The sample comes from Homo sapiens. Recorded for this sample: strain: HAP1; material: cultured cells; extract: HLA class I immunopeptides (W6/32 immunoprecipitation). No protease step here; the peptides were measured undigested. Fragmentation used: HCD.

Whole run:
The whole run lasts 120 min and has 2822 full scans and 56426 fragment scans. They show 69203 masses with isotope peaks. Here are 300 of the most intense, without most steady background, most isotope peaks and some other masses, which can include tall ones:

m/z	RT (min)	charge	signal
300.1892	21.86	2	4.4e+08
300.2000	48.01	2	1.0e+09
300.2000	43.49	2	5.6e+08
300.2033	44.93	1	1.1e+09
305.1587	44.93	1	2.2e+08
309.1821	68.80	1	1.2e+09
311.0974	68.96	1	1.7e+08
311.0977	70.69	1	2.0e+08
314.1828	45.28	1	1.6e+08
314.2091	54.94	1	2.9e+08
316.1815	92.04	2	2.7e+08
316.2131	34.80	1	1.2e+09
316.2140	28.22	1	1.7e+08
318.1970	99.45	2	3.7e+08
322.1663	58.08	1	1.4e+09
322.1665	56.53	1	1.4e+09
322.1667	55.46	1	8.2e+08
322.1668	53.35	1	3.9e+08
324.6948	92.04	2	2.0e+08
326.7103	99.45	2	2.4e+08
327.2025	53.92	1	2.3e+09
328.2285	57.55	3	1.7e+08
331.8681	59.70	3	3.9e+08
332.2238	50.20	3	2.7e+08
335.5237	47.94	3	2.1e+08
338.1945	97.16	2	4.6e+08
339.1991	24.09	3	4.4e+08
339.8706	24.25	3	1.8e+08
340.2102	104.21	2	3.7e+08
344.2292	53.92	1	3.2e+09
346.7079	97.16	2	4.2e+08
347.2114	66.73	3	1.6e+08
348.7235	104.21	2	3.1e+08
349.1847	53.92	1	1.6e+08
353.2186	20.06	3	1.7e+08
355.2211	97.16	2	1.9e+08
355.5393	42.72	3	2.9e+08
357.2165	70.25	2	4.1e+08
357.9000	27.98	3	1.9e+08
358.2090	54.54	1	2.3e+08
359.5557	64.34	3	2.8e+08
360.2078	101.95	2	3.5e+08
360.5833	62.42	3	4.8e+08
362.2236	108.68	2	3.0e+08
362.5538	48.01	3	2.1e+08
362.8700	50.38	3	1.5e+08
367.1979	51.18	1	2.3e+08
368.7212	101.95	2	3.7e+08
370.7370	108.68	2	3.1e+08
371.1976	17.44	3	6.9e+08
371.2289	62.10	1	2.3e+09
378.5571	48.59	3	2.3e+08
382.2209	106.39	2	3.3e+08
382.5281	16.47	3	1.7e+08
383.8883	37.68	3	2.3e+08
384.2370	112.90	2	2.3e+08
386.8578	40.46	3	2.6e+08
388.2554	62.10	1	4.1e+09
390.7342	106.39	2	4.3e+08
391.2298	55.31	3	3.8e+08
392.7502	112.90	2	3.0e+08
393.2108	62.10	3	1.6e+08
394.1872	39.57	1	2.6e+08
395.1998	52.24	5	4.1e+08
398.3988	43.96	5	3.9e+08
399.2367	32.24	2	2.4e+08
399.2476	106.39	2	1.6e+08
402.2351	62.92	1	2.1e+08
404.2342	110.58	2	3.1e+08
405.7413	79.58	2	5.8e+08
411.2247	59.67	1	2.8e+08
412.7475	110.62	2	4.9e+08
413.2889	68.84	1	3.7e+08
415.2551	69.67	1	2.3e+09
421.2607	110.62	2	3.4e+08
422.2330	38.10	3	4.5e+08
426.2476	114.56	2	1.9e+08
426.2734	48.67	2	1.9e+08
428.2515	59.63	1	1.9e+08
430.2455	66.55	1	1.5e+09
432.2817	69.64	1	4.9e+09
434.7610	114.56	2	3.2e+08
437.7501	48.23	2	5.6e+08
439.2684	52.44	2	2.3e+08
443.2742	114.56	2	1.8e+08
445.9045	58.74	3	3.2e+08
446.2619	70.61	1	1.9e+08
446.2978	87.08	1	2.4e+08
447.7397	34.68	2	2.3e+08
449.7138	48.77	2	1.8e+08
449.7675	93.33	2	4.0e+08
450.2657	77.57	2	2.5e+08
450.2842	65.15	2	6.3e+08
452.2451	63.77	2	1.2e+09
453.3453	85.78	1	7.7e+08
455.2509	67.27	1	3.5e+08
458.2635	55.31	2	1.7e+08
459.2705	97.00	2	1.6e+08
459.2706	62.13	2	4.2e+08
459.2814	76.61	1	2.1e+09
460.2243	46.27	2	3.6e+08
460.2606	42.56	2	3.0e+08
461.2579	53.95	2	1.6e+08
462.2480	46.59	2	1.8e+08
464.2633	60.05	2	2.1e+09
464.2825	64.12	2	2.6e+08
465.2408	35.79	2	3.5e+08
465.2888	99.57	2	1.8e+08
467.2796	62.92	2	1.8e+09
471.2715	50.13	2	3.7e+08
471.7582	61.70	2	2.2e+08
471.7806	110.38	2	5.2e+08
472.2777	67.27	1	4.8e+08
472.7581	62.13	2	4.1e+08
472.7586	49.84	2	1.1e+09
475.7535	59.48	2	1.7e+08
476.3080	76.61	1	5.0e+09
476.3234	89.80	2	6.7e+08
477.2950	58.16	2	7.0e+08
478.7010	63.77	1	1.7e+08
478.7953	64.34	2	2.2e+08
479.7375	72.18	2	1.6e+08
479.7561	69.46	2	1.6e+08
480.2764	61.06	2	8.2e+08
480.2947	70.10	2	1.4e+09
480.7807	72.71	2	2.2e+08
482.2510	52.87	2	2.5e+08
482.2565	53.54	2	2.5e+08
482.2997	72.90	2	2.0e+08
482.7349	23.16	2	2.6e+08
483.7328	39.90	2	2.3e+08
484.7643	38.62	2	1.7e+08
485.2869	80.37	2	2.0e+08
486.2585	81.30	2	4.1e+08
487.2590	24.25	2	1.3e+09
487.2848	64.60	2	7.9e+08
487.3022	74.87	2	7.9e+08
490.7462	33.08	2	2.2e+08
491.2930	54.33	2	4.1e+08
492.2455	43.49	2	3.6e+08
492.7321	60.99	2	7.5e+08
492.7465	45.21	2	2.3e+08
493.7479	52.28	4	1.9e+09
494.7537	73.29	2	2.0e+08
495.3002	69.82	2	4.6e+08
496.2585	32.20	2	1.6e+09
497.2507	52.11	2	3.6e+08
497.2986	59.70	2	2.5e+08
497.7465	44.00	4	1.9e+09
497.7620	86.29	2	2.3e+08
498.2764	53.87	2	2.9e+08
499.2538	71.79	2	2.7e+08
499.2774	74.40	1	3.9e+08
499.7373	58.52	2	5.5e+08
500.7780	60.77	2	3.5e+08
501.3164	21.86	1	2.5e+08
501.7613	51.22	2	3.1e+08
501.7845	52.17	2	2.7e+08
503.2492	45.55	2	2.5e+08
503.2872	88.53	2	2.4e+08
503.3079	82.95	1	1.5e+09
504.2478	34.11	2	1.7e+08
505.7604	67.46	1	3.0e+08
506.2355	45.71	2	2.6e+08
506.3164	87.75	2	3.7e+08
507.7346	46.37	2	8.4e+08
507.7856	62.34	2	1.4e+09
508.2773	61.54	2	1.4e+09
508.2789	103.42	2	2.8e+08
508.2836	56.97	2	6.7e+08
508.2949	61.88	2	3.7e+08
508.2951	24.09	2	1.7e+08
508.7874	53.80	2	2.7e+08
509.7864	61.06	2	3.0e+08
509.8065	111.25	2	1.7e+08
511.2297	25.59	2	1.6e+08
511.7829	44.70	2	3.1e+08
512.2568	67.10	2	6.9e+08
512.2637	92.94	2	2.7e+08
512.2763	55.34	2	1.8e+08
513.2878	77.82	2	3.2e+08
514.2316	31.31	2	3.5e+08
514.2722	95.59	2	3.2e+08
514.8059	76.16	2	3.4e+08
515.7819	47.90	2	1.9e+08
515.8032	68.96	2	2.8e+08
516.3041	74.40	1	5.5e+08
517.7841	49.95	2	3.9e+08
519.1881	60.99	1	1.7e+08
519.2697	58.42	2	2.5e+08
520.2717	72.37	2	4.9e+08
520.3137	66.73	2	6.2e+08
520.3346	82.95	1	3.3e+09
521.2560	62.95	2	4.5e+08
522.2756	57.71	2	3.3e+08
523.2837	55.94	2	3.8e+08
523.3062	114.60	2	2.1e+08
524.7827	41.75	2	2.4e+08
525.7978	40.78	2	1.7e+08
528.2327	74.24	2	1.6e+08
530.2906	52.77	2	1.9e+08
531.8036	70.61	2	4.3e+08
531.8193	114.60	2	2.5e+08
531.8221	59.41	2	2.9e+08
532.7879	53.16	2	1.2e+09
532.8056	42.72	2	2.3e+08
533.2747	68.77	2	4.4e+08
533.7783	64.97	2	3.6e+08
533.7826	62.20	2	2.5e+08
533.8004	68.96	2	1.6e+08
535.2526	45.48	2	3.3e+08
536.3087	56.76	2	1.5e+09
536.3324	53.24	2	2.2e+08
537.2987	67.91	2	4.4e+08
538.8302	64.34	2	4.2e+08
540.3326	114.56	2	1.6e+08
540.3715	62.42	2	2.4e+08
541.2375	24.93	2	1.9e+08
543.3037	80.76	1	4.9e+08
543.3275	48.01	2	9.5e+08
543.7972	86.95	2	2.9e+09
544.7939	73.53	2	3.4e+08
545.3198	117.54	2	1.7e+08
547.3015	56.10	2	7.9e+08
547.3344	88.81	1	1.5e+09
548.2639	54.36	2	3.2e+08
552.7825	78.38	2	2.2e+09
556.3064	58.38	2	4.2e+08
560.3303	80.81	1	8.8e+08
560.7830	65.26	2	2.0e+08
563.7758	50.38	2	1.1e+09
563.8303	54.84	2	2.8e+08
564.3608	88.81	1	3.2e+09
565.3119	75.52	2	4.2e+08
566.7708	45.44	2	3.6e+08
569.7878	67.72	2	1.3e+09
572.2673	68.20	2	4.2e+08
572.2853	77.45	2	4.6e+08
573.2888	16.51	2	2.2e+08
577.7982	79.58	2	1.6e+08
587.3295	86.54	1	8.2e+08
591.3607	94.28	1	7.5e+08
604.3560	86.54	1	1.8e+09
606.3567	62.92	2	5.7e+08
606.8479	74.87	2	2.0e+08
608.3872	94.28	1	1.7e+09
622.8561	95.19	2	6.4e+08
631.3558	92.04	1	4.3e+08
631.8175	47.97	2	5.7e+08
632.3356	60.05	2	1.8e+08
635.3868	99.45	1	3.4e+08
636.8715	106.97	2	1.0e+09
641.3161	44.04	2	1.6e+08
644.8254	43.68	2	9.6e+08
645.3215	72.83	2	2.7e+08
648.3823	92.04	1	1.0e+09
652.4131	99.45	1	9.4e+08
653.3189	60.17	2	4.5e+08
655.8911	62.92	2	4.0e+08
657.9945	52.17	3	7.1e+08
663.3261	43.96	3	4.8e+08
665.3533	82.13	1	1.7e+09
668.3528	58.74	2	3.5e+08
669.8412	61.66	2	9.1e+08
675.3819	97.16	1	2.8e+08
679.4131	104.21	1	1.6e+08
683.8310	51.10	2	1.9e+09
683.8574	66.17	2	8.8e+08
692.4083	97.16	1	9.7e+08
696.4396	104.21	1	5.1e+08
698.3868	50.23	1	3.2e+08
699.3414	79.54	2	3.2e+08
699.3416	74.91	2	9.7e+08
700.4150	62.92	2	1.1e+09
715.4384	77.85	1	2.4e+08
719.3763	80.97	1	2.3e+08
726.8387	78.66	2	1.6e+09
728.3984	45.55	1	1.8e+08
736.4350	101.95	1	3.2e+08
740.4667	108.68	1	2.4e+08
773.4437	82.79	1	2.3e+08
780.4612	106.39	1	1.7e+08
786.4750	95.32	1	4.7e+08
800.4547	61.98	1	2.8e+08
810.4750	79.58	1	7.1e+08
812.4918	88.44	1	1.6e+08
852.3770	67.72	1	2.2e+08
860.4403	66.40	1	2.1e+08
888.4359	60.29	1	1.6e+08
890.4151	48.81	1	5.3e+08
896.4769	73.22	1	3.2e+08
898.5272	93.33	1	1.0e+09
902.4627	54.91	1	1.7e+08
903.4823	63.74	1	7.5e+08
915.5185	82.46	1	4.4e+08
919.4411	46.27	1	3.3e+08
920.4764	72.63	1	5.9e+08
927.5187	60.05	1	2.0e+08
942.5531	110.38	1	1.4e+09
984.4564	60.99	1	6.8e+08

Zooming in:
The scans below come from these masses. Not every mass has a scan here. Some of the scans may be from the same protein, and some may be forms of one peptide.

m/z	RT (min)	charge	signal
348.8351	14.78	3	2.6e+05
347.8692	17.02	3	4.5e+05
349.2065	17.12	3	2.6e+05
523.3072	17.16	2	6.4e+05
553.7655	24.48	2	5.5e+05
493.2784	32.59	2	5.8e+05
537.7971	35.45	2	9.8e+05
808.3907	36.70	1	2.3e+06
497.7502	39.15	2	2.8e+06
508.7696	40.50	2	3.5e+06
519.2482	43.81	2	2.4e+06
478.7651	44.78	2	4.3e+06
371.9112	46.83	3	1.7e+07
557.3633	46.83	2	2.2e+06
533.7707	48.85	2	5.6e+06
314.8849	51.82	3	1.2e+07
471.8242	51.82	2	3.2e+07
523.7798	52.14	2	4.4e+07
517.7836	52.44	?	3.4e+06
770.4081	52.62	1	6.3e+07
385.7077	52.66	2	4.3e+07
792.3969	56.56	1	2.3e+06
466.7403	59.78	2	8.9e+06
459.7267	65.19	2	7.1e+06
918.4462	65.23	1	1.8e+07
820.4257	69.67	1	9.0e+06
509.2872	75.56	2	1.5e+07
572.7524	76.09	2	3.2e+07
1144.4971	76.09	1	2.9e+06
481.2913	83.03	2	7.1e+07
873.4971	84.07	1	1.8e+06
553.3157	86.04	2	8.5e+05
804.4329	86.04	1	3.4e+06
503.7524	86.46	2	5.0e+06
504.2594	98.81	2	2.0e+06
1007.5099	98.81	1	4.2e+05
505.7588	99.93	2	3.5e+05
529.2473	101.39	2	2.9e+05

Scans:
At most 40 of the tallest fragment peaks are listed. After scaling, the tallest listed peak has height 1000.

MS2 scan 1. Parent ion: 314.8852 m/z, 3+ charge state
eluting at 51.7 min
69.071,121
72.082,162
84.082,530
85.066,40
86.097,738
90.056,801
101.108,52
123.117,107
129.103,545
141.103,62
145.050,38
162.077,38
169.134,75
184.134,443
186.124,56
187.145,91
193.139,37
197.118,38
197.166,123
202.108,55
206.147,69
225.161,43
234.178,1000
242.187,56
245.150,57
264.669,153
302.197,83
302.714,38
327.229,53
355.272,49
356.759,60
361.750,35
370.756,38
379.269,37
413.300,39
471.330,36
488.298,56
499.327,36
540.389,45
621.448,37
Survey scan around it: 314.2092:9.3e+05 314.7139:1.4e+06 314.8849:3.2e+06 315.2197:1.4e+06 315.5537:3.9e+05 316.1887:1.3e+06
Marked peaks: 72.082 V immonium, 84.082 K-NH3 immonium, 86.097 L/I immonium, 90.056 y1, 101.108 a1, 169.134 b3-H2O²⁺, 225.161 b2-NH3, 242.187 b2, 355.272 b3, 361.750 b7-H2O²⁺, 370.756 b7²⁺, 540.389 b5, 621.448 b6-H2O
Potential peptides:
#1 KLLGKVTIA [98%]
Protein: Histone H2A type 1-D (H2AC7, P20671) (or a close relative)

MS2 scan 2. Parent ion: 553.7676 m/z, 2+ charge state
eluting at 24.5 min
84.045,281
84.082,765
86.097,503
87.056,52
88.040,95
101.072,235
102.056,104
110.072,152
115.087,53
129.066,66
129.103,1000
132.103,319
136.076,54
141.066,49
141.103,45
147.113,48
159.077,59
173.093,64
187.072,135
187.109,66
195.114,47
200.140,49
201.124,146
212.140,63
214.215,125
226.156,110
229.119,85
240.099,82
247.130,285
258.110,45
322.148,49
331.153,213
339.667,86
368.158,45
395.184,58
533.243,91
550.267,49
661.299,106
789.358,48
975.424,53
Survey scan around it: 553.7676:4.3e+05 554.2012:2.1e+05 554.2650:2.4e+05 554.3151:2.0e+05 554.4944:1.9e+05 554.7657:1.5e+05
Marked peaks: 84.045 E-H2O immonium, 84.082 K-NH3 immonium, 86.097 L/I immonium, 88.040 D immonium, 101.072 Q immonium, 102.056 E immonium, 132.103 y1, 212.140 b2-CH4SO, 229.119 y2-H2O, 247.130 y2, 322.148 b5-H2O²⁺, 331.153 b5²⁺, 395.184 b6²⁺, 533.243 b4, 661.299 b5, 789.358 b6, 975.424 b8
Potential peptides:
#1 KM[+15.9949]QEQQADL [90%]
Protein: Dynactin subunit 1 (DCTN1, Q14203)

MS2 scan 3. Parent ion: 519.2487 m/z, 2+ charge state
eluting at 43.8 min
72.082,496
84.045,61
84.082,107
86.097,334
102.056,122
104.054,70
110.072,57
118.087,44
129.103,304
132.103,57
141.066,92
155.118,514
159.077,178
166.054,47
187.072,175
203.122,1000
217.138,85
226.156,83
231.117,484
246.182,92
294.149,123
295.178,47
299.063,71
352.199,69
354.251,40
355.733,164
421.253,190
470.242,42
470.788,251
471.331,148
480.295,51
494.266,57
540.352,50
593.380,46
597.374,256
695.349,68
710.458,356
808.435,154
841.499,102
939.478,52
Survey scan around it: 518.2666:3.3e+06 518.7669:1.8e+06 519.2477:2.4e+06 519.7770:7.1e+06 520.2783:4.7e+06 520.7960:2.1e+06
Marked peaks: 84.045 E-H2O immonium, 84.082 K-NH3 immonium, 86.097 L/I immonium, 102.056 E immonium, 104.054 M immonium, 159.077 a2, 166.054 y1, 187.072 b2, 294.149 y2, 295.178 y5-H2O²⁺, 494.266 y4
Potential peptides:
#1 GEEDLSIKM[+15.9949] [98%]
Protein: [Pyruvate dehydrogenase (acetyl-transferring)] kinase isozyme 2, mitochondrial (PDK2, Q15119)

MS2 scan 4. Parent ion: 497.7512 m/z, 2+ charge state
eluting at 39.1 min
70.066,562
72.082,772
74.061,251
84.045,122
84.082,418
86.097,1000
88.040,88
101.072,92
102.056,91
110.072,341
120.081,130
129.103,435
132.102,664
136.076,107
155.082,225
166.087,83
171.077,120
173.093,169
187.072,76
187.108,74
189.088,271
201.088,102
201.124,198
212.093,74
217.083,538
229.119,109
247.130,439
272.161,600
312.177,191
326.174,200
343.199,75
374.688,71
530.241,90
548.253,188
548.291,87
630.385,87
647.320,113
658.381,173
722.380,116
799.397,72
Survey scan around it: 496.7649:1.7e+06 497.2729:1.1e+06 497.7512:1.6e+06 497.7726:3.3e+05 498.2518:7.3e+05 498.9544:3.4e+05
Marked peaks: 72.082 V immonium, 74.061 T immonium, 84.082 K-NH3 immonium, 86.097 L/I immonium, 88.040 D immonium, 132.102 y1, 229.119 y2-H2O, 247.130 y2, 374.688 b7²⁺, 530.241 b5-H2O, 548.253 b5, 647.320 b6, 799.397 b8-CH4SO
Potential peptides:
#1 KM[+15.9949]ANSVTDL [99%]
Protein: N-alpha-acetyltransferase 35, NatC auxiliary subunit (NAA35, Q5VZE5)

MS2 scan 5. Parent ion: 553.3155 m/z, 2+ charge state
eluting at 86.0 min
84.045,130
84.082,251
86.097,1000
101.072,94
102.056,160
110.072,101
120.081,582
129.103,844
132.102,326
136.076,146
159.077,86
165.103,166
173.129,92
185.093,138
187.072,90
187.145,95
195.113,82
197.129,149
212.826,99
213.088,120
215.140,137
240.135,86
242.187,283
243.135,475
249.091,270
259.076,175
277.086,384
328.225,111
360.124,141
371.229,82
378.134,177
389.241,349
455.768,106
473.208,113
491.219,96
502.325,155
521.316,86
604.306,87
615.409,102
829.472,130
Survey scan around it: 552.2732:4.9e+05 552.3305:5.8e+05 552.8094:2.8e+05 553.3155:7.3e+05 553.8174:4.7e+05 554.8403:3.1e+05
Marked peaks: 84.045 E-H2O immonium, 84.082 K-NH3 immonium, 86.097 L/I immonium, 102.056 E immonium, 132.102 y1, 187.145 TL-CO internal, 197.129 TL-H2O internal, 213.088 b2-CH4SO, 215.140 TL internal, 242.187 LK internal, 243.135 y2-H2O, 249.091 a2, 259.076 b2-H2O, 277.086 b2, 328.225 TLI internal, 360.124 b3-H2O, 371.229 y3-H2O, 378.134 b3, 389.241 y3, 473.208 b4-H2O, 491.219 b4, 502.325 y4, 521.316 p-CH4SO²⁺, 604.306 b5, 615.409 y5
Potential peptides:
#1 M[+15.9949]ETLILKEL [99%]
Protein: G2/mitotic-specific cyclin-B2 (CCNB2, O95067)

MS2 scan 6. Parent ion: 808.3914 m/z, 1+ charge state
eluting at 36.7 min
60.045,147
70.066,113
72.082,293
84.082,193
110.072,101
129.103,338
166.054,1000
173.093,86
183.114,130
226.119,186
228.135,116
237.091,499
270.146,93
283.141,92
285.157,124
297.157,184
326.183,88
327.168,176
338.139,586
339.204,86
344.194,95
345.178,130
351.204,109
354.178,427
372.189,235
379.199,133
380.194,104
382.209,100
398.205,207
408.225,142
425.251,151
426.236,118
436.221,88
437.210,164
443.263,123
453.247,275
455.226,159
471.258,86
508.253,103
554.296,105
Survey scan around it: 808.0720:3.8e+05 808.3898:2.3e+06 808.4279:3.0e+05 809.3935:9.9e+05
Marked peaks: 60.045 S immonium, 72.082 V immonium, 166.054 y1, 173.093 y2-CH4SO, 228.135 b3, 237.091 y2, 285.157 b4, 338.139 y3, 344.194 a5, 345.178 GSVT internal, 354.178 b5-H2O, 372.189 b5, 437.210 y4, 443.263 a6, 453.247 b6-H2O, 471.258 b6, 554.296 b7-H2O
Potential peptides:
#1 GAVGSVTAM[+15.9949] [99%]
Protein: Peroxisomal membrane protein PMP34 (SLC25A17, O43808)

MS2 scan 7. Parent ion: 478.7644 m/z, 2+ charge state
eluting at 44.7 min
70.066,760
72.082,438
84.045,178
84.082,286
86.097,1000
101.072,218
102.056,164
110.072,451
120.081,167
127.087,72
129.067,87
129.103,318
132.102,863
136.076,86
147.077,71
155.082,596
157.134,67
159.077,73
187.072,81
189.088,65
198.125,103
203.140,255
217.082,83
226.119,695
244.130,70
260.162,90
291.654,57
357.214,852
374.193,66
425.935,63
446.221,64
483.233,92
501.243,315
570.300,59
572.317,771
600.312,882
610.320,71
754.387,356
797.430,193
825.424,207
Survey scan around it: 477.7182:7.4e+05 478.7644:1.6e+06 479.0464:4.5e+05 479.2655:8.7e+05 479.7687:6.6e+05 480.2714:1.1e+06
Marked peaks: 70.066 P immonium, 72.082 V immonium, 84.045 E-H2O immonium, 86.097 L/I immonium, 101.072 Q immonium, 102.056 E immonium, 127.087 PG-CO internal, 129.067 GA internal, 132.102 y1, 155.082 PG internal, 203.140 y2, 226.119 PGA internal, 260.162 y3, 291.654 b5-H2O²⁺, 357.214 y4, 483.233 b4-H2O, 501.243 b4, 572.317 a5, 600.312 b5, 754.387 b7, 797.430 a8, 825.424 b8
Potential peptides:
#1 REQSVPGAL [99%]
Protein: LIX1-like protein (LIX1L, Q8IVB5)

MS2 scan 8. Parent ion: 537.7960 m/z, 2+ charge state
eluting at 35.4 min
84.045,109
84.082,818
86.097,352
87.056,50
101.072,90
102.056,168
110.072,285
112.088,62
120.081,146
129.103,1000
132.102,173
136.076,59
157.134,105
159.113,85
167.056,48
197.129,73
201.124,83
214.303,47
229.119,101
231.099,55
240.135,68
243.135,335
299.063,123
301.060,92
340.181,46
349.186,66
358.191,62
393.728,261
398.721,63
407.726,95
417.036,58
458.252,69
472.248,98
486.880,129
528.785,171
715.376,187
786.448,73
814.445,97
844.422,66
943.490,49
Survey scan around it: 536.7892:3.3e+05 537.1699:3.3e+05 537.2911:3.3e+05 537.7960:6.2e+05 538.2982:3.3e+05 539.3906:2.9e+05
Marked peaks: 84.045 E-H2O immonium, 84.082 K-NH3 immonium, 86.097 L/I immonium, 102.056 E immonium, 112.088 R-NH3 immonium, 132.102 y1, 243.135 y2-H2O, 349.186 b6-H2O²⁺, 358.191 b6²⁺, 398.721 b7-H2O²⁺, 407.726 b7²⁺, 472.248 b8²⁺, 528.785 p-H2O²⁺, 715.376 b6, 786.448 a7, 814.445 b7, 943.490 b8
Potential peptides:
#1 REKATEVEL [90%]
Protein: Rab11 family-interacting protein 4 (RAB11FIP4, Q86YS3)

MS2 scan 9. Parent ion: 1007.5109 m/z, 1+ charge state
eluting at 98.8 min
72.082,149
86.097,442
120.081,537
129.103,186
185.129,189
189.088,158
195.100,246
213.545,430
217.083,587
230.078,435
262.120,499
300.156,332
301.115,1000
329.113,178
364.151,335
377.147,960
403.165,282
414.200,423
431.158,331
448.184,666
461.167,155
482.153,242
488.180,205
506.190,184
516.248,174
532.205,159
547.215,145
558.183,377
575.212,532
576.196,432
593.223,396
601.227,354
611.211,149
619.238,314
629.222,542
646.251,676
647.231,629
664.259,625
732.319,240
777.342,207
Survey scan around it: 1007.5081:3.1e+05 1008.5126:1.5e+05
Marked peaks: 72.082 V immonium, 86.097 L/I immonium, 120.081 F immonium, 189.088 a2, 217.083 b2, 300.156 DAI internal, 301.115 NDA internal, 364.151 b3, 377.147 FND internal, 414.200 NDAI internal, 448.184 FNDA internal, 461.167 b4-NH3, 506.190 EFND internal, 575.212 b5-H2O, 576.196 b5-NH3, 593.223 b5, 646.251 b6-H2O, 647.231 b6-NH3, 664.259 b6, 777.342 b7
Potential peptides:
#1 SEFNDAIVI [98%]
Protein: Neuralized-like protein 4 (NEURL4, Q96JN8)

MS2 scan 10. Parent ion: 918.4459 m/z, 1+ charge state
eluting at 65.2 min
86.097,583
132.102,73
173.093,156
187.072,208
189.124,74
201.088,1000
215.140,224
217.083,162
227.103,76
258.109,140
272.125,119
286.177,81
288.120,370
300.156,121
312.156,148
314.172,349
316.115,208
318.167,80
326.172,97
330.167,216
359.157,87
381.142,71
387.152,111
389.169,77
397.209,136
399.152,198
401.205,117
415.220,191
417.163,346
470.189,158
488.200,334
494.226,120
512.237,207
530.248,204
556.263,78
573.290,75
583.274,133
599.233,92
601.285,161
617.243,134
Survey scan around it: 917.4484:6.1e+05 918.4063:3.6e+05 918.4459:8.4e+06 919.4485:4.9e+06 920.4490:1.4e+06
Marked peaks: 86.097 L/I immonium, 132.102 y1, 173.093 a2, 187.072 DA internal, 189.124 y2, 201.088 b2, 215.140 IT internal, 217.083 TD internal, 258.109 AEG internal, 286.177 a3, 288.120 TDA internal, 300.156 y3-H2O, 312.156 ITD-H2O internal, 314.172 b3, 316.115 DAE internal, 318.167 y3, 330.167 ITD internal, 397.209 b4-H2O, 401.205 ITDA internal, 415.220 b4, 417.163 TDAE internal, 512.237 b5-H2O, 530.248 b5, 573.290 a6, 583.274 b6-H2O, 601.285 b6
Potential peptides:
#1 AEITDAEGL [99%]
Protein: Dynactin subunit 1 (DCTN1, Q14203)

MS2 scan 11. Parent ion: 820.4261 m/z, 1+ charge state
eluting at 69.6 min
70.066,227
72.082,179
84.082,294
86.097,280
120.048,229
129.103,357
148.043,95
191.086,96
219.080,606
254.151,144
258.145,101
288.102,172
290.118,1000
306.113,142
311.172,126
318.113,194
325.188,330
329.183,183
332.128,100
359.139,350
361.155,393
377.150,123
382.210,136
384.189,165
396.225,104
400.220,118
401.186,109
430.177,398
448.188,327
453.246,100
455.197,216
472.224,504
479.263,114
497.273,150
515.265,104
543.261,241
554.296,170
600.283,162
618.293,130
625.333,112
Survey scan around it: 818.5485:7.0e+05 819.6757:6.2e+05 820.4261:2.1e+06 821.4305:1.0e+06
Marked peaks: 86.097 L/I immonium, 258.145 SLG internal, 288.102 M[+15.9949]AS-H2O internal, 290.118 b3, 306.113 M[+15.9949]AS internal, 329.183 ASLG internal, 361.155 b4, 377.150 AM[+15.9949]AS internal, 384.189 b5-CH4SO, 430.177 b5-H2O, 448.188 b5, 497.273 b6-CH4SO, 543.261 b6-H2O, 554.296 b7-CH4SO, 600.283 b7-H2O, 618.293 b7, 625.333 b8-CH4SO
Potential peptides:
#1 AAM[+15.9949]ASLGAL [80%]
#2 AM[+15.9949]ASLGALA [15%]
#3 M[+15.9949]AAALSGLA [5%]
Protein: Translocon-associated protein subunit delta (SSR4, P51571), if the peptide is right

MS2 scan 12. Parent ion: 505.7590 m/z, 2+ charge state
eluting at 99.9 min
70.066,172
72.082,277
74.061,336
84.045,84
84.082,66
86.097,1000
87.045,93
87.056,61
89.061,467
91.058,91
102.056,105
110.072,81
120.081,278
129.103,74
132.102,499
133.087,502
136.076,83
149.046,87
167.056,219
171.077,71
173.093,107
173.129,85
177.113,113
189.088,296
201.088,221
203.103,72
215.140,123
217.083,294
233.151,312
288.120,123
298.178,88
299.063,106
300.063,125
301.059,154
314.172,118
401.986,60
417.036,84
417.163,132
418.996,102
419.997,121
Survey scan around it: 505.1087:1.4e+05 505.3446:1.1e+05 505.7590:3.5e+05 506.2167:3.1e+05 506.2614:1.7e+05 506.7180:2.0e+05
Marked peaks: 74.061 T immonium, 84.045 E-H2O immonium, 86.097 L/I immonium, 102.056 E immonium, 120.081 F immonium, 132.102 y1, 173.093 EA-CO internal, 189.088 a2, 201.088 EA internal, 203.103 TT internal, 215.140 y2-H2O, 217.083 b2, 233.151 y2, 288.120 b3, 314.172 AEI internal, 417.163 b4
Potential peptides:
#1 SEAEIFTTL [85%]
Protein: Fibronectin type-III domain-containing protein 3A (FNDC3A, Q9Y2H6)

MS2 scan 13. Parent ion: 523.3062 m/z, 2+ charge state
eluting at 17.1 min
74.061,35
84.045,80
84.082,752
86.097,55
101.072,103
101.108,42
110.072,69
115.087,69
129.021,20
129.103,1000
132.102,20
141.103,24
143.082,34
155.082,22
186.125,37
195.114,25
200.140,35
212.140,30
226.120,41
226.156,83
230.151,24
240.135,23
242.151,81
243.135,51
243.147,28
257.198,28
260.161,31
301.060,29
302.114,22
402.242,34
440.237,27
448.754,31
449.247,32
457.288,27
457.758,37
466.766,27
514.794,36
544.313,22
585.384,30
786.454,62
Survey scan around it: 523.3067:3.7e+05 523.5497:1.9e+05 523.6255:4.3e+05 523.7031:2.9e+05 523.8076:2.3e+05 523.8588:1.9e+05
Marked peaks: 74.061 T immonium, 84.045 Q-NH3 immonium, 84.082 K-NH3 immonium, 86.097 L/I immonium, 101.072 Q immonium, 101.108 a1, 132.102 y1, 212.140 b2-H2O, 230.151 b2, 242.151 y2-H2O, 243.135 y2-NH3, 260.161 y2, 448.754 b8-H2O²⁺, 449.247 b8-NH3²⁺, 457.758 b8²⁺, 514.794 p-NH3²⁺, 544.313 b5, 786.454 b7
Potential peptides:
#1 KTTNVNKQL [90%]
Protein: G2/mitotic-specific cyclin-B2 (CCNB2, O95067)

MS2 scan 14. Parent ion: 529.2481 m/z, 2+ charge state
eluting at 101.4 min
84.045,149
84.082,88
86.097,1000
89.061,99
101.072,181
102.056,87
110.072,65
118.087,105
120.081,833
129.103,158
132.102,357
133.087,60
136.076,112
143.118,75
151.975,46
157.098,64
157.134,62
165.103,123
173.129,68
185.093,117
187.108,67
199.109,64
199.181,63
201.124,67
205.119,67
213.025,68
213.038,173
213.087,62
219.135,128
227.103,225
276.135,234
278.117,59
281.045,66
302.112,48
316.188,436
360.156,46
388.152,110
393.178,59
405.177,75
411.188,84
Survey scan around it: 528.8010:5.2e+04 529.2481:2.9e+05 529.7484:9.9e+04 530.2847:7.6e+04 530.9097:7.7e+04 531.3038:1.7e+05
Marked peaks: 84.045 a1, 86.097 L/I immonium, 101.072 Q immonium, 102.056 E immonium, 120.081 F immonium, 132.102 y1, 157.098 PS-CO internal, 185.093 PS internal, 199.109 PE-CO internal, 201.124 y2-H2O, 213.087 a2, 219.135 y2, 227.103 PE internal, 276.135 FQ internal, 316.188 y3, 360.156 a3, 388.152 b3, 405.177 EFQ internal, 411.188 PEPS internal
Potential peptides:
#1 [-17.0265]-QEFQPEPSL [90%]
Protein: Leucine-rich repeat and calponin homology domain-containing protein 1 (LRCH1, Q9Y2L9)

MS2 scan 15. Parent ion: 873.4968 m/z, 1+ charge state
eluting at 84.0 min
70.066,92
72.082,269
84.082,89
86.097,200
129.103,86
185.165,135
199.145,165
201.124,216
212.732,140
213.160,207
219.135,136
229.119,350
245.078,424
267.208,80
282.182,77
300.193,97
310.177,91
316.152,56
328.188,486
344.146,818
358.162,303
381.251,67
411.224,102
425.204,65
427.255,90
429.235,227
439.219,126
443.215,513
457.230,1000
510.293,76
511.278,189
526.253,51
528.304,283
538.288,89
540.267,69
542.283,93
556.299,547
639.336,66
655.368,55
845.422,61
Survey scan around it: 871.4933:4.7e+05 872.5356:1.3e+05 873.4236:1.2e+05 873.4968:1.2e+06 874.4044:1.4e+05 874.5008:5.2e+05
Marked peaks: 72.082 V immonium, 86.097 L/I immonium, 185.165 a2, 199.145 VV internal, 201.124 y2-H2O, 213.160 b2, 219.135 y2, 229.119 LD internal, 245.078 DE internal, 300.193 a3, 328.188 b3, 344.146 DEV internal, 358.162 LDE internal, 429.235 a4, 439.219 b4-H2O, 443.215 DEVV internal, 457.230 b4, 528.304 y5-H2O, 538.288 b5-H2O, 556.299 b5, 655.368 b6
Potential peptides:
#1 VLDEVVTV [70%]
#2 DLVEVVLS [25%]
Protein: Tubulin-specific chaperone D (TBCD, Q9BTW9), if the peptide is right

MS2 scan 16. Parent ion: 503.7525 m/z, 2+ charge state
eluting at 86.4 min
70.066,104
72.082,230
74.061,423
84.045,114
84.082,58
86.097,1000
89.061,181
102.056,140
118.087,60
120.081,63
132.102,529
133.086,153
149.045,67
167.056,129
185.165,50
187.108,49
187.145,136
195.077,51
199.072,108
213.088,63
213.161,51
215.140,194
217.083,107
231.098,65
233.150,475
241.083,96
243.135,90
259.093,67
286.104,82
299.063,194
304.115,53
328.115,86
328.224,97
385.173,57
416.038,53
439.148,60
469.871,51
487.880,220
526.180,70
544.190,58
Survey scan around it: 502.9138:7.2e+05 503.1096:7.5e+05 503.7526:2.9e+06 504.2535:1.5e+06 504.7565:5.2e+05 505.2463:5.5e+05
Marked peaks: 72.082 V immonium, 74.061 T immonium, 84.045 E-H2O immonium, 86.097 L/I immonium, 102.056 a1, 132.102 y1, 185.165 VL-CO internal, 187.108 SV internal, 199.072 ES-H2O internal, 213.161 VL internal, 215.140 y2-H2O, 217.083 ES internal, 231.098 a2, 233.150 y2, 241.083 b2-H2O, 259.093 b2, 286.104 SES-H2O internal, 304.115 SES internal, 328.115 b3-H2O, 328.224 y3-H2O, 544.190 b5-H2O
Potential peptides:
#1 EESESVLTL [90%]
Protein: Protein phosphatase 3 catalytic subunit alpha (PPP3CA, Q08209) (or a close relative)

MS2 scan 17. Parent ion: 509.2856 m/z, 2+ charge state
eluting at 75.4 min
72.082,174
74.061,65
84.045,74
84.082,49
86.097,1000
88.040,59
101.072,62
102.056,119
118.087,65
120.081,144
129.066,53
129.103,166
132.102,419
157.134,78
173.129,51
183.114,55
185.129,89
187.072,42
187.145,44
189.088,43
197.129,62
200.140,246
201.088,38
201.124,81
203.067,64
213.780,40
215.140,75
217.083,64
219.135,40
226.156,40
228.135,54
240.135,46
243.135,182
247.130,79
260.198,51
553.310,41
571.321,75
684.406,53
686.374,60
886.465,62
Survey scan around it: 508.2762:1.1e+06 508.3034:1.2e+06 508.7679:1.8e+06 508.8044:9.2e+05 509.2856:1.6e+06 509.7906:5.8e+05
Marked peaks: 74.061 a1, 84.045 E-H2O immonium, 86.097 L/I immonium, 88.040 D immonium, 102.056 E immonium, 132.102 y1, 157.134 LA-CO internal, 173.129 LS-CO internal, 183.114 LS-H2O internal, 185.129 LA internal, 187.145 a2, 197.129 b2-H2O, 201.124 LS internal, 203.067 SD internal, 215.140 b2, 243.135 EL internal, 247.130 y2, 553.310 b5-H2O, 571.321 b5, 684.406 b6, 886.465 b8
Potential peptides:
#1 TLARELSDL [65%]
#2 ALNKSGLSDL [35%]
Protein: Envoplakin (EVPL, Q92817), if the peptide is right

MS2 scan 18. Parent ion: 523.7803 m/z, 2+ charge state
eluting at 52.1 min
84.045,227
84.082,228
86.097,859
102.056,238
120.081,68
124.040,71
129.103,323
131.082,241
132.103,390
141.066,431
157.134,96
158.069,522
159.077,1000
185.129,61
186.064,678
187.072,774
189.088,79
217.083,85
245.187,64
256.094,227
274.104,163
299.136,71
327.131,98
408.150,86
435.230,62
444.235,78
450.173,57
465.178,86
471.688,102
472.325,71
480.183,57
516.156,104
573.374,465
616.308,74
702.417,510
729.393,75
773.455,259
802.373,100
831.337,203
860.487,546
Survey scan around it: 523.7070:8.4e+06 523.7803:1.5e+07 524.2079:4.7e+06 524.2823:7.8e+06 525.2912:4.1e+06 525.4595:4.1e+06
Marked peaks: 84.045 E-H2O immonium, 86.097 L/I immonium, 102.056 E immonium, 132.103 y1, 157.134 AL-CO internal, 159.077 a2, 185.129 AL internal, 187.072 b2, 189.088 ES-CO internal, 217.083 ES internal, 245.187 y2, 256.094 b3-H2O, 274.104 b3, 327.131 b4-H2O, 472.325 y4, 573.374 y5, 702.417 y6, 773.455 y7, 802.373 b8, 860.487 y8
Potential peptides:
#1 GESAETRALL [99%]
Protein: Tubulin-specific chaperone D (TBCD, Q9BTW9)

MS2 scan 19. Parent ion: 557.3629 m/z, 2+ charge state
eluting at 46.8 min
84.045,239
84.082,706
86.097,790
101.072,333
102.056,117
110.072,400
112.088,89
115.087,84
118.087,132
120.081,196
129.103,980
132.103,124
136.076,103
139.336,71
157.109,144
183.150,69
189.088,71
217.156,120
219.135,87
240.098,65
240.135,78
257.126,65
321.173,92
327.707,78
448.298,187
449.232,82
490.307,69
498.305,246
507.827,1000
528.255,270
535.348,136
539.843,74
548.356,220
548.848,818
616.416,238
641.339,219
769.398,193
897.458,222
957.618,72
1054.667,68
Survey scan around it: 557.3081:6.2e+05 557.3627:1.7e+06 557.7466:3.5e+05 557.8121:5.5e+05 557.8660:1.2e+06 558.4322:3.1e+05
Marked peaks: 84.082 K-NH3 immonium, 86.097 L/I immonium, 112.088 R-NH3 immonium, 118.087 y1, 219.135 y2, 327.707 b5²⁺, 448.298 b7²⁺, 490.307 b8-NH3²⁺, 498.305 b4, 548.356 p-H2O²⁺, 548.848 p-NH3²⁺, 616.416 y5, 957.618 y8
Potential peptides:
#1 RLIDRIKTV [99%]
Protein: N-alpha-acetyltransferase 35, NatC auxiliary subunit (NAA35, Q5VZE5)

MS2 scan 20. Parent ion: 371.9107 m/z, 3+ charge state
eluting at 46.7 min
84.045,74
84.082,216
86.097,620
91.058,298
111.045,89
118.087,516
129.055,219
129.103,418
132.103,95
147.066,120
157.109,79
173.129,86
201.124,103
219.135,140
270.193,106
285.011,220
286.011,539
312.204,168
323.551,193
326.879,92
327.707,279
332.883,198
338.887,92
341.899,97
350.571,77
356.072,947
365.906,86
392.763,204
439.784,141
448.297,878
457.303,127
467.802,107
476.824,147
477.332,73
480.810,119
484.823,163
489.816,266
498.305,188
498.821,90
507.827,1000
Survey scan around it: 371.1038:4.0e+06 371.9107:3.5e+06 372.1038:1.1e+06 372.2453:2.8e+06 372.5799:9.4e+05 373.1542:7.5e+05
Same neutral mass as scan 19, in a different charge state and at about the same time. Shared peaks include that scan's b4, b5²⁺, b7²⁺, y1 and y2.
Marked peaks: 84.082 K-NH3 immonium, 86.097 L/I immonium, 118.087 y1, 201.124 y2-H2O, 219.135 y2, 270.193 b2, 327.707 b5²⁺, 365.906 p-H2O³⁺, 439.784 b7-NH3²⁺, 448.297 b7²⁺, 489.816 b8-H2O²⁺, 498.305 b4, 498.821 b8²⁺
Potential peptides:
#1 RLIDRIKTV [99%]
Protein: N-alpha-acetyltransferase 35, NatC auxiliary subunit (NAA35, Q5VZE5)

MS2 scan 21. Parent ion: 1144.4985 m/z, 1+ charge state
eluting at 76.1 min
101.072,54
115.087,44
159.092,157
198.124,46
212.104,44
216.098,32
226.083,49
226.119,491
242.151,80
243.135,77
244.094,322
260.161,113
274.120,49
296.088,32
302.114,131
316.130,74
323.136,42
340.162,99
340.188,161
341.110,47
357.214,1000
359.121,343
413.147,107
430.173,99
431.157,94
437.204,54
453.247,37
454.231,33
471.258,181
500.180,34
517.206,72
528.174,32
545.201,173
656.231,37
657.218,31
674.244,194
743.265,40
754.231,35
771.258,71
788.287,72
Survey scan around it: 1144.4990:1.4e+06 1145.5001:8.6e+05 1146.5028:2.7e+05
Marked peaks: 101.072 Q immonium, 159.092 W immonium, 198.124 PQ-CO internal, 212.104 NP internal, 216.098 a2, 226.119 PQ internal, 242.151 y2-H2O, 244.094 b2, 260.161 y2, 274.120 DW-CO internal, 302.114 DW internal, 316.130 WE internal, 340.162 NPQ internal, 357.214 y3, 359.121 b3, 413.147 EDW-H2O internal, 430.173 WEN internal, 431.157 EDW internal, 453.247 y4-H2O, 454.231 y4-NH3, 471.258 y4, 517.206 a4, 528.174 b4-NH3, 545.201 b4, 656.231 b5-H2O, 657.218 b5-NH3, 674.244 b5, 771.258 b6-NH3, 788.287 b6
Potential peptides:
#1 NEDWENPQL [99%]
Protein: G2/mitotic-specific cyclin-B2 (CCNB2, O95067)

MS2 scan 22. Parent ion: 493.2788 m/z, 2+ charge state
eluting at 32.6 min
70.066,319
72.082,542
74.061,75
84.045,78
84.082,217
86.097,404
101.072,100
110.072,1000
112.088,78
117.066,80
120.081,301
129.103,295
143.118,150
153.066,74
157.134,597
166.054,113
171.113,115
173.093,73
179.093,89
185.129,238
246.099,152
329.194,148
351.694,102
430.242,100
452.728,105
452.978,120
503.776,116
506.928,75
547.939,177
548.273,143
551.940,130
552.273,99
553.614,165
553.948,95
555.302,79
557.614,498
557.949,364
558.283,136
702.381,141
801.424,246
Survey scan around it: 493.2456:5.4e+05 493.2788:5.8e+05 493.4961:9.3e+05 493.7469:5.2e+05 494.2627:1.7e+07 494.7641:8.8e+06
Marked peaks: -
Potential peptides: unknown

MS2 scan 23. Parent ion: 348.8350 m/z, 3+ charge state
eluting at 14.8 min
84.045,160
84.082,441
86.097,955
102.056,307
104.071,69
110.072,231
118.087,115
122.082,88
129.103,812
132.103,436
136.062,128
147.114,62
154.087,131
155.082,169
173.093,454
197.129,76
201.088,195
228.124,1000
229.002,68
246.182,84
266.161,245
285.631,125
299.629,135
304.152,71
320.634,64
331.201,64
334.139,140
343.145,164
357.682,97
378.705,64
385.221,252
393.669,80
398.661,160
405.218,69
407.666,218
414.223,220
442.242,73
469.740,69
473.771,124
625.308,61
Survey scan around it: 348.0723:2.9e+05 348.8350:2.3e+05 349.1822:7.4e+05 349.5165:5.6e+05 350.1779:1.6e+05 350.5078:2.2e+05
Marked peaks: 84.045 E-H2O immonium, 86.097 L/I immonium, 102.056 E immonium, 110.072 H immonium, 132.103 y1, 299.629 b5²⁺, 334.139 b6-H2O²⁺, 343.145 b6²⁺, 398.661 b7-H2O²⁺, 407.666 b7²⁺
Potential peptides:
#1 HEHGHSEVL [95%]
Protein: Zinc finger and SCAN domain-containing protein 31 (ZSCAN31, Q96LW9)

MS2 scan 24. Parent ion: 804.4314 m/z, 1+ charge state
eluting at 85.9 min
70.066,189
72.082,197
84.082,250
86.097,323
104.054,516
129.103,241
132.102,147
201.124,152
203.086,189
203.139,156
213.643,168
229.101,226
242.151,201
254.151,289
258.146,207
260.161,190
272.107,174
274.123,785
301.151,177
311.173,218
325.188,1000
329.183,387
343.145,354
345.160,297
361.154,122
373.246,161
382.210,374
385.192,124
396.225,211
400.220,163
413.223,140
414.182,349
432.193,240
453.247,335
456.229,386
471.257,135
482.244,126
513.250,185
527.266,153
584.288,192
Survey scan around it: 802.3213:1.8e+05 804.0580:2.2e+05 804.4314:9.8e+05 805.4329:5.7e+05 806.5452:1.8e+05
Marked peaks: 86.097 L/I immonium, 104.054 M immonium, 132.102 y1, 203.139 y2, 242.151 y3-H2O, 258.146 SLG internal, 260.161 y3, 274.123 b3, 329.183 ASLG internal, 345.160 b4, 361.154 AMAS internal, 373.246 y4, 414.182 b5-H2O, 432.193 b5, 527.266 b6-H2O, 584.288 b7-H2O
Potential peptides:
#1 AAMASLGAL [99%]
Protein: Translocon-associated protein subunit delta (SSR4, P51571)

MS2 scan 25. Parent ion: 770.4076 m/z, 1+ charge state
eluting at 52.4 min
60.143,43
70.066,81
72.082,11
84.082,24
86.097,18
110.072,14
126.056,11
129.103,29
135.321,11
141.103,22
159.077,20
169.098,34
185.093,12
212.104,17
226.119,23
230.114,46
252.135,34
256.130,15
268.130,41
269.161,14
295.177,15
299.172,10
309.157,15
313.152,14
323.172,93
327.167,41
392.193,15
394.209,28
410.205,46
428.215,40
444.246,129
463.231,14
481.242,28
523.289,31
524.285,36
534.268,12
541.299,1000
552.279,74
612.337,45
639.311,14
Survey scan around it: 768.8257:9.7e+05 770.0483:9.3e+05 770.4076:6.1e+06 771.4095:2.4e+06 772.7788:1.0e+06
Marked peaks: 70.066 P immonium, 86.097 L/I immonium, 141.103 AP-CO internal, 159.077 b2, 169.098 AP internal, 226.119 PGA internal, 230.114 b3, 252.135 PPG internal, 299.172 a4, 309.157 b4-H2O, 313.152 PGAS internal, 323.172 APPG internal, 327.167 b4, 410.205 PPGAS internal, 444.246 y5, 463.231 b6-H2O, 481.242 b6, 523.289 y6-H2O, 524.285 a7, 534.268 b7-H2O, 541.299 y6, 552.279 b7, 612.337 y7, 639.311 b8
Potential peptides:
#1 SAAPPGASL [99%]
Protein: Androgen receptor (AR, P10275)

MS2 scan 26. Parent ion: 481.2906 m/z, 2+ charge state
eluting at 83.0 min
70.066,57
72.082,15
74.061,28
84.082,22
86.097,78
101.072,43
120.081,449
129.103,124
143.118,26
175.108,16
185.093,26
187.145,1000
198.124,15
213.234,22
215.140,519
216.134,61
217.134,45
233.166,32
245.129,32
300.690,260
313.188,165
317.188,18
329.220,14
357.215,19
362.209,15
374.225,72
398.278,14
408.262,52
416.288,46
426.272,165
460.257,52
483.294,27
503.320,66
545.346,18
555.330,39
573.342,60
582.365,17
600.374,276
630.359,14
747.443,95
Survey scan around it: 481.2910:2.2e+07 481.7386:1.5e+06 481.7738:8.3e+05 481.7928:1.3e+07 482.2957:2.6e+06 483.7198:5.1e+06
Marked peaks: 70.066 P immonium, 72.082 V immonium, 74.061 a1, 84.082 K-NH3 immonium, 86.097 L/I immonium, 120.081 F immonium, 175.108 y2, 185.093 PS internal, 187.145 a2, 198.124 SK-H2O internal, 215.140 b2, 216.134 SK internal, 217.134 FP-CO internal, 245.129 FP internal, 300.690 y6²⁺, 313.188 PSK internal, 329.220 SKI internal, 362.209 b3, 374.225 y7²⁺, 398.278 y4-H2O, 416.288 y4, 426.272 PSKI internal, 460.257 FPSK internal, 483.294 PSKIG internal, 503.320 y5, 582.365 y6-H2O, 600.374 y6, 747.443 y7
Potential peptides:
#1 TLFPSKIGV [99%]
Protein: MOB kinase activator 1A (MOB1A, Q9H8S9) (or a close relative)

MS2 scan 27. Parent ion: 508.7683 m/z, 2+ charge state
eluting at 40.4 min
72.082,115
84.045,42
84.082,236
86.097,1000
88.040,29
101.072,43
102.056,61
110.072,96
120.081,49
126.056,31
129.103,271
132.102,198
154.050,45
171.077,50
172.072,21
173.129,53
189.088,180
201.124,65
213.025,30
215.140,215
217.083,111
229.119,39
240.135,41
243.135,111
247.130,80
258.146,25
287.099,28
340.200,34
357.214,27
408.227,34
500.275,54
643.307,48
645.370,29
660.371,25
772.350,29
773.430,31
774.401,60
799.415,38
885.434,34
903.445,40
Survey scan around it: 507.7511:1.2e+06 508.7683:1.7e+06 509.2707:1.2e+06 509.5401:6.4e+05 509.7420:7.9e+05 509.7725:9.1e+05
Marked peaks: 72.082 V immonium, 84.045 E-H2O immonium, 84.082 K-NH3 immonium, 86.097 L/I immonium, 88.040 D immonium, 102.056 E immonium, 132.102 y1, 172.072 GN internal, 215.140 a2, 229.119 y2-H2O, 240.135 EK-H2O internal, 243.135 b2, 247.130 y2, 258.146 EK internal, 287.099 GND internal, 357.214 KEV internal, 500.275 b4, 774.401 y7, 885.434 b8, 903.445 y8
Potential peptides:
#1 IEKEVGNDL [99%]
Protein: RAD50-interacting protein 1 (RINT1, Q6NUQ1)

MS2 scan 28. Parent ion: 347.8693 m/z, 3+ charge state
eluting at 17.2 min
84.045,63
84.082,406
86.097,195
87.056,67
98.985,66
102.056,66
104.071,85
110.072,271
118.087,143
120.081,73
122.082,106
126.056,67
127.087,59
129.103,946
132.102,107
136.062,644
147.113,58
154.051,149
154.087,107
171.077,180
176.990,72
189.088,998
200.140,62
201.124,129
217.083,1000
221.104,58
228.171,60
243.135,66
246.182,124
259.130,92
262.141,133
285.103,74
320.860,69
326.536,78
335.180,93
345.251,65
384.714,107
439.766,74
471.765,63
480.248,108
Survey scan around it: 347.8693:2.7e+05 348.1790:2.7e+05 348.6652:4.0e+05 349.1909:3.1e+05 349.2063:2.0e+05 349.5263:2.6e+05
Marked peaks: 84.082 K-NH3 immonium, 87.056 N immonium, 110.072 H immonium, 118.087 y1, 221.104 b2-CH4SO, 228.171 y2-H2O, 246.182 y2, 285.103 b2, 326.536 p-CH4SO³⁺, 345.251 y3
Potential peptides:
#1 HM[+15.9949]AKNVVKV [90%]
Protein: G2/mitotic-specific cyclin-B2 (CCNB2, O95067)

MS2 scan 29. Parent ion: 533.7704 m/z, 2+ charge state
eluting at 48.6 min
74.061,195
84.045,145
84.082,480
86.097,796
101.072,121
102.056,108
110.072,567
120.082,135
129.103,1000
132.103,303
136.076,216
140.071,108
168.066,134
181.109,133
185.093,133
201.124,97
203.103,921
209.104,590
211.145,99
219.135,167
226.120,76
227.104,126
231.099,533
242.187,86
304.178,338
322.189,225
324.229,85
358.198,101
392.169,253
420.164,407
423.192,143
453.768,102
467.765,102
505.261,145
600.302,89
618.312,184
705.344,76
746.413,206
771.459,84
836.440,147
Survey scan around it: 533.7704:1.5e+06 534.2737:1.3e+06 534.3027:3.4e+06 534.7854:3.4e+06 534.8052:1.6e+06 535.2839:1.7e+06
Marked peaks: 74.061 a1, 84.045 E-H2O immonium, 84.082 K-NH3 immonium, 86.097 L/I immonium, 102.056 E immonium, 132.103 y1, 201.124 y2-H2O, 203.103 a2, 219.135 y2, 231.099 b2, 836.440 y8
Potential peptides:
#1 TESSSDKLSL [90%]
Protein: General transcription factor IIF subunit 2 (GTF2F2, P13984)

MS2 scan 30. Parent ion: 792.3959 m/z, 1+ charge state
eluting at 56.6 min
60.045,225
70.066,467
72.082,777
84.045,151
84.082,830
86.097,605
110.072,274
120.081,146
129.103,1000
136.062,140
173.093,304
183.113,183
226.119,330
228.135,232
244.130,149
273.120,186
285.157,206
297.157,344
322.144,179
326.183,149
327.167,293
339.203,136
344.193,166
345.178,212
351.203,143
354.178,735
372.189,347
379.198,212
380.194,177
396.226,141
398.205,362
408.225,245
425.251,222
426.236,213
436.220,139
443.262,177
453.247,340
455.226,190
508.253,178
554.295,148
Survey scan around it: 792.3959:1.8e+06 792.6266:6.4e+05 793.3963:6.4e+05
Against scan 6, this peptide measures about 16.00 Da lighter. Recurring here: scan 6's b3, b4 and b5. Shifted by that mass: that scan's y3 to 322.144.
Marked peaks: 60.045 S immonium, 72.082 V immonium, 226.119 VGS-H2O internal, 228.135 b3, 244.130 VGS internal, 285.157 b4, 322.144 y3, 344.193 a5, 345.178 GSVT internal, 354.178 b5-H2O, 372.189 b5, 453.247 b6-H2O, 554.295 b7-H2O
Potential peptides:
#1 GAVGSVTAM [98%]
Protein: Peroxisomal membrane protein PMP34 (SLC25A17, O43808)

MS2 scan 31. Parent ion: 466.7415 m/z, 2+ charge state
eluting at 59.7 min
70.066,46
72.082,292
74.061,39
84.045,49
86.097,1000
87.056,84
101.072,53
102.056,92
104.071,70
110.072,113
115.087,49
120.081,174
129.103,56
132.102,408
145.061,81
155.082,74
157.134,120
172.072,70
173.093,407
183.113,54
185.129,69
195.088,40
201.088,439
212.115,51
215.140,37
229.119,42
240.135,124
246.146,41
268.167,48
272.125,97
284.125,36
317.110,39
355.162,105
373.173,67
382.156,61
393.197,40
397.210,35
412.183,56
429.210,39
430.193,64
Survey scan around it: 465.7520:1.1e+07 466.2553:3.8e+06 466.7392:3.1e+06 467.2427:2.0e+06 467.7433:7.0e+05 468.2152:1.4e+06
Marked peaks: 74.061 T immonium, 84.045 E-H2O immonium, 86.097 L/I immonium, 87.056 N immonium, 102.056 E immonium, 132.102 y1, 145.061 GS internal, 172.072 GN internal, 173.093 a2, 201.088 b2, 215.140 TL internal, 229.119 y2-NH3, 246.146 y2, 272.125 b3, 355.162 b4-H2O, 373.173 b4, 429.210 y5-H2O, 430.193 y5-NH3
Potential peptides:
#1 AEATLGSGNL [99%]
Protein: MOB kinase activator 1A (MOB1A, Q9H8S9) (or a close relative)

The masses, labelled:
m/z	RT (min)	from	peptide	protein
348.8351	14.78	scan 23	HEHGHSEVL	ZSCAN31
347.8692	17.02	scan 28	HM[+15.9949]AKNVVKV	CCNB2
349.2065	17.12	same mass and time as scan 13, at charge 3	KTTNVNKQL	CCNB2
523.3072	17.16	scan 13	KTTNVNKQL	CCNB2
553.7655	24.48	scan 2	KM[+15.9949]QEQQADL	DCTN1
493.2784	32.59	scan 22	unassigned	-
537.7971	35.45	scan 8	REKATEVEL	RAB11FIP4
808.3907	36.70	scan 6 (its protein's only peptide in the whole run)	GAVGSVTAM[+15.9949]	SLC25A17 (rests on one peptide)
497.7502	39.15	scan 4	KM[+15.9949]ANSVTDL	NAA35
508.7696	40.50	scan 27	IEKEVGNDL	RINT1
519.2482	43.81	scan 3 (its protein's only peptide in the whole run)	GEEDLSIKM[+15.9949]	PDK2 (rests on one peptide)
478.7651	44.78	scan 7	REQSVPGAL	LIX1L
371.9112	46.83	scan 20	RLIDRIKTV	NAA35
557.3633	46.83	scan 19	RLIDRIKTV	NAA35
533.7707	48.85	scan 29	TESSSDKLSL	GTF2F2
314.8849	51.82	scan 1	KLLGKVTIA	H2AC7 (or a close relative)
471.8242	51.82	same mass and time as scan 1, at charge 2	KLLGKVTIA	H2AC7 (or a close relative)
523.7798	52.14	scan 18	GESAETRALL	TBCD
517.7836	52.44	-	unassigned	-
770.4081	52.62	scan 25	SAAPPGASL	AR
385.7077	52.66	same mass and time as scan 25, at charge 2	SAAPPGASL	AR
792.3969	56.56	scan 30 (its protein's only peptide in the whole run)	GAVGSVTAM	SLC25A17 (rests on one peptide)
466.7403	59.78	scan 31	AEATLGSGNL	MOB1A (or a close relative)
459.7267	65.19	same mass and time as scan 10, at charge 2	AEITDAEGL	DCTN1
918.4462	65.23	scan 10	AEITDAEGL	DCTN1
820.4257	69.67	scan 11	AAM[+15.9949]ASLGAL (uncertain)	SSR4, if the peptide is right
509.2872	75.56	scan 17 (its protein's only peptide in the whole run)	TLARELSDL (uncertain)	EVPL, if the peptide is right (rests on one peptide)
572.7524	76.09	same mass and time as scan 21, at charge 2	NEDWENPQL	CCNB2
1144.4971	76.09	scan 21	NEDWENPQL	CCNB2
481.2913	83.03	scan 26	TLFPSKIGV	MOB1A (or a close relative)
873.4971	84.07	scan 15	VLDEVVTV (uncertain)	TBCD, if the peptide is right
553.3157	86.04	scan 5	M[+15.9949]ETLILKEL	CCNB2
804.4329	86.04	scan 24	AAMASLGAL	SSR4
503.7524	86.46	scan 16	EESESVLTL	PPP3CA (or a close relative)
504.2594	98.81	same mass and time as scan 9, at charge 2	SEFNDAIVI	NEURL4
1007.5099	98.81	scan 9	SEFNDAIVI	NEURL4
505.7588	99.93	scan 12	SEAEIFTTL	FNDC3A
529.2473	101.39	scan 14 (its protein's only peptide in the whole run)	[-17.0265]-QEFQPEPSL	LRCH1 (rests on one peptide)

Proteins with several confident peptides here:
- Scans 2 and 10: 2 peptides of Dynactin subunit 1 (DCTN1, Q14203). These scans cover residues 264-272 and 933-941 of its 1278 residues.
- Scans 4, 19 and 20: 2 peptides of N-alpha-acetyltransferase 35, NatC auxiliary subunit (NAA35, Q5VZE5). These scans cover residues 183-191 and 331-339 of its 725 residues.
- Scans 5, 13, 21 and 28: 4 peptides of G2/mitotic-specific cyclin-B2 (CCNB2, O95067). These scans cover residues 64-72, 122-130, 249-257 and 346-354 of its 398 residues.
- Scans 26 and 31: 2 peptides of MOB kinase activator 1A (MOB1A, Q9H8S9). These scans cover residues 32-41 and 130-138 of its 216 residues. Each could also come from a close relative.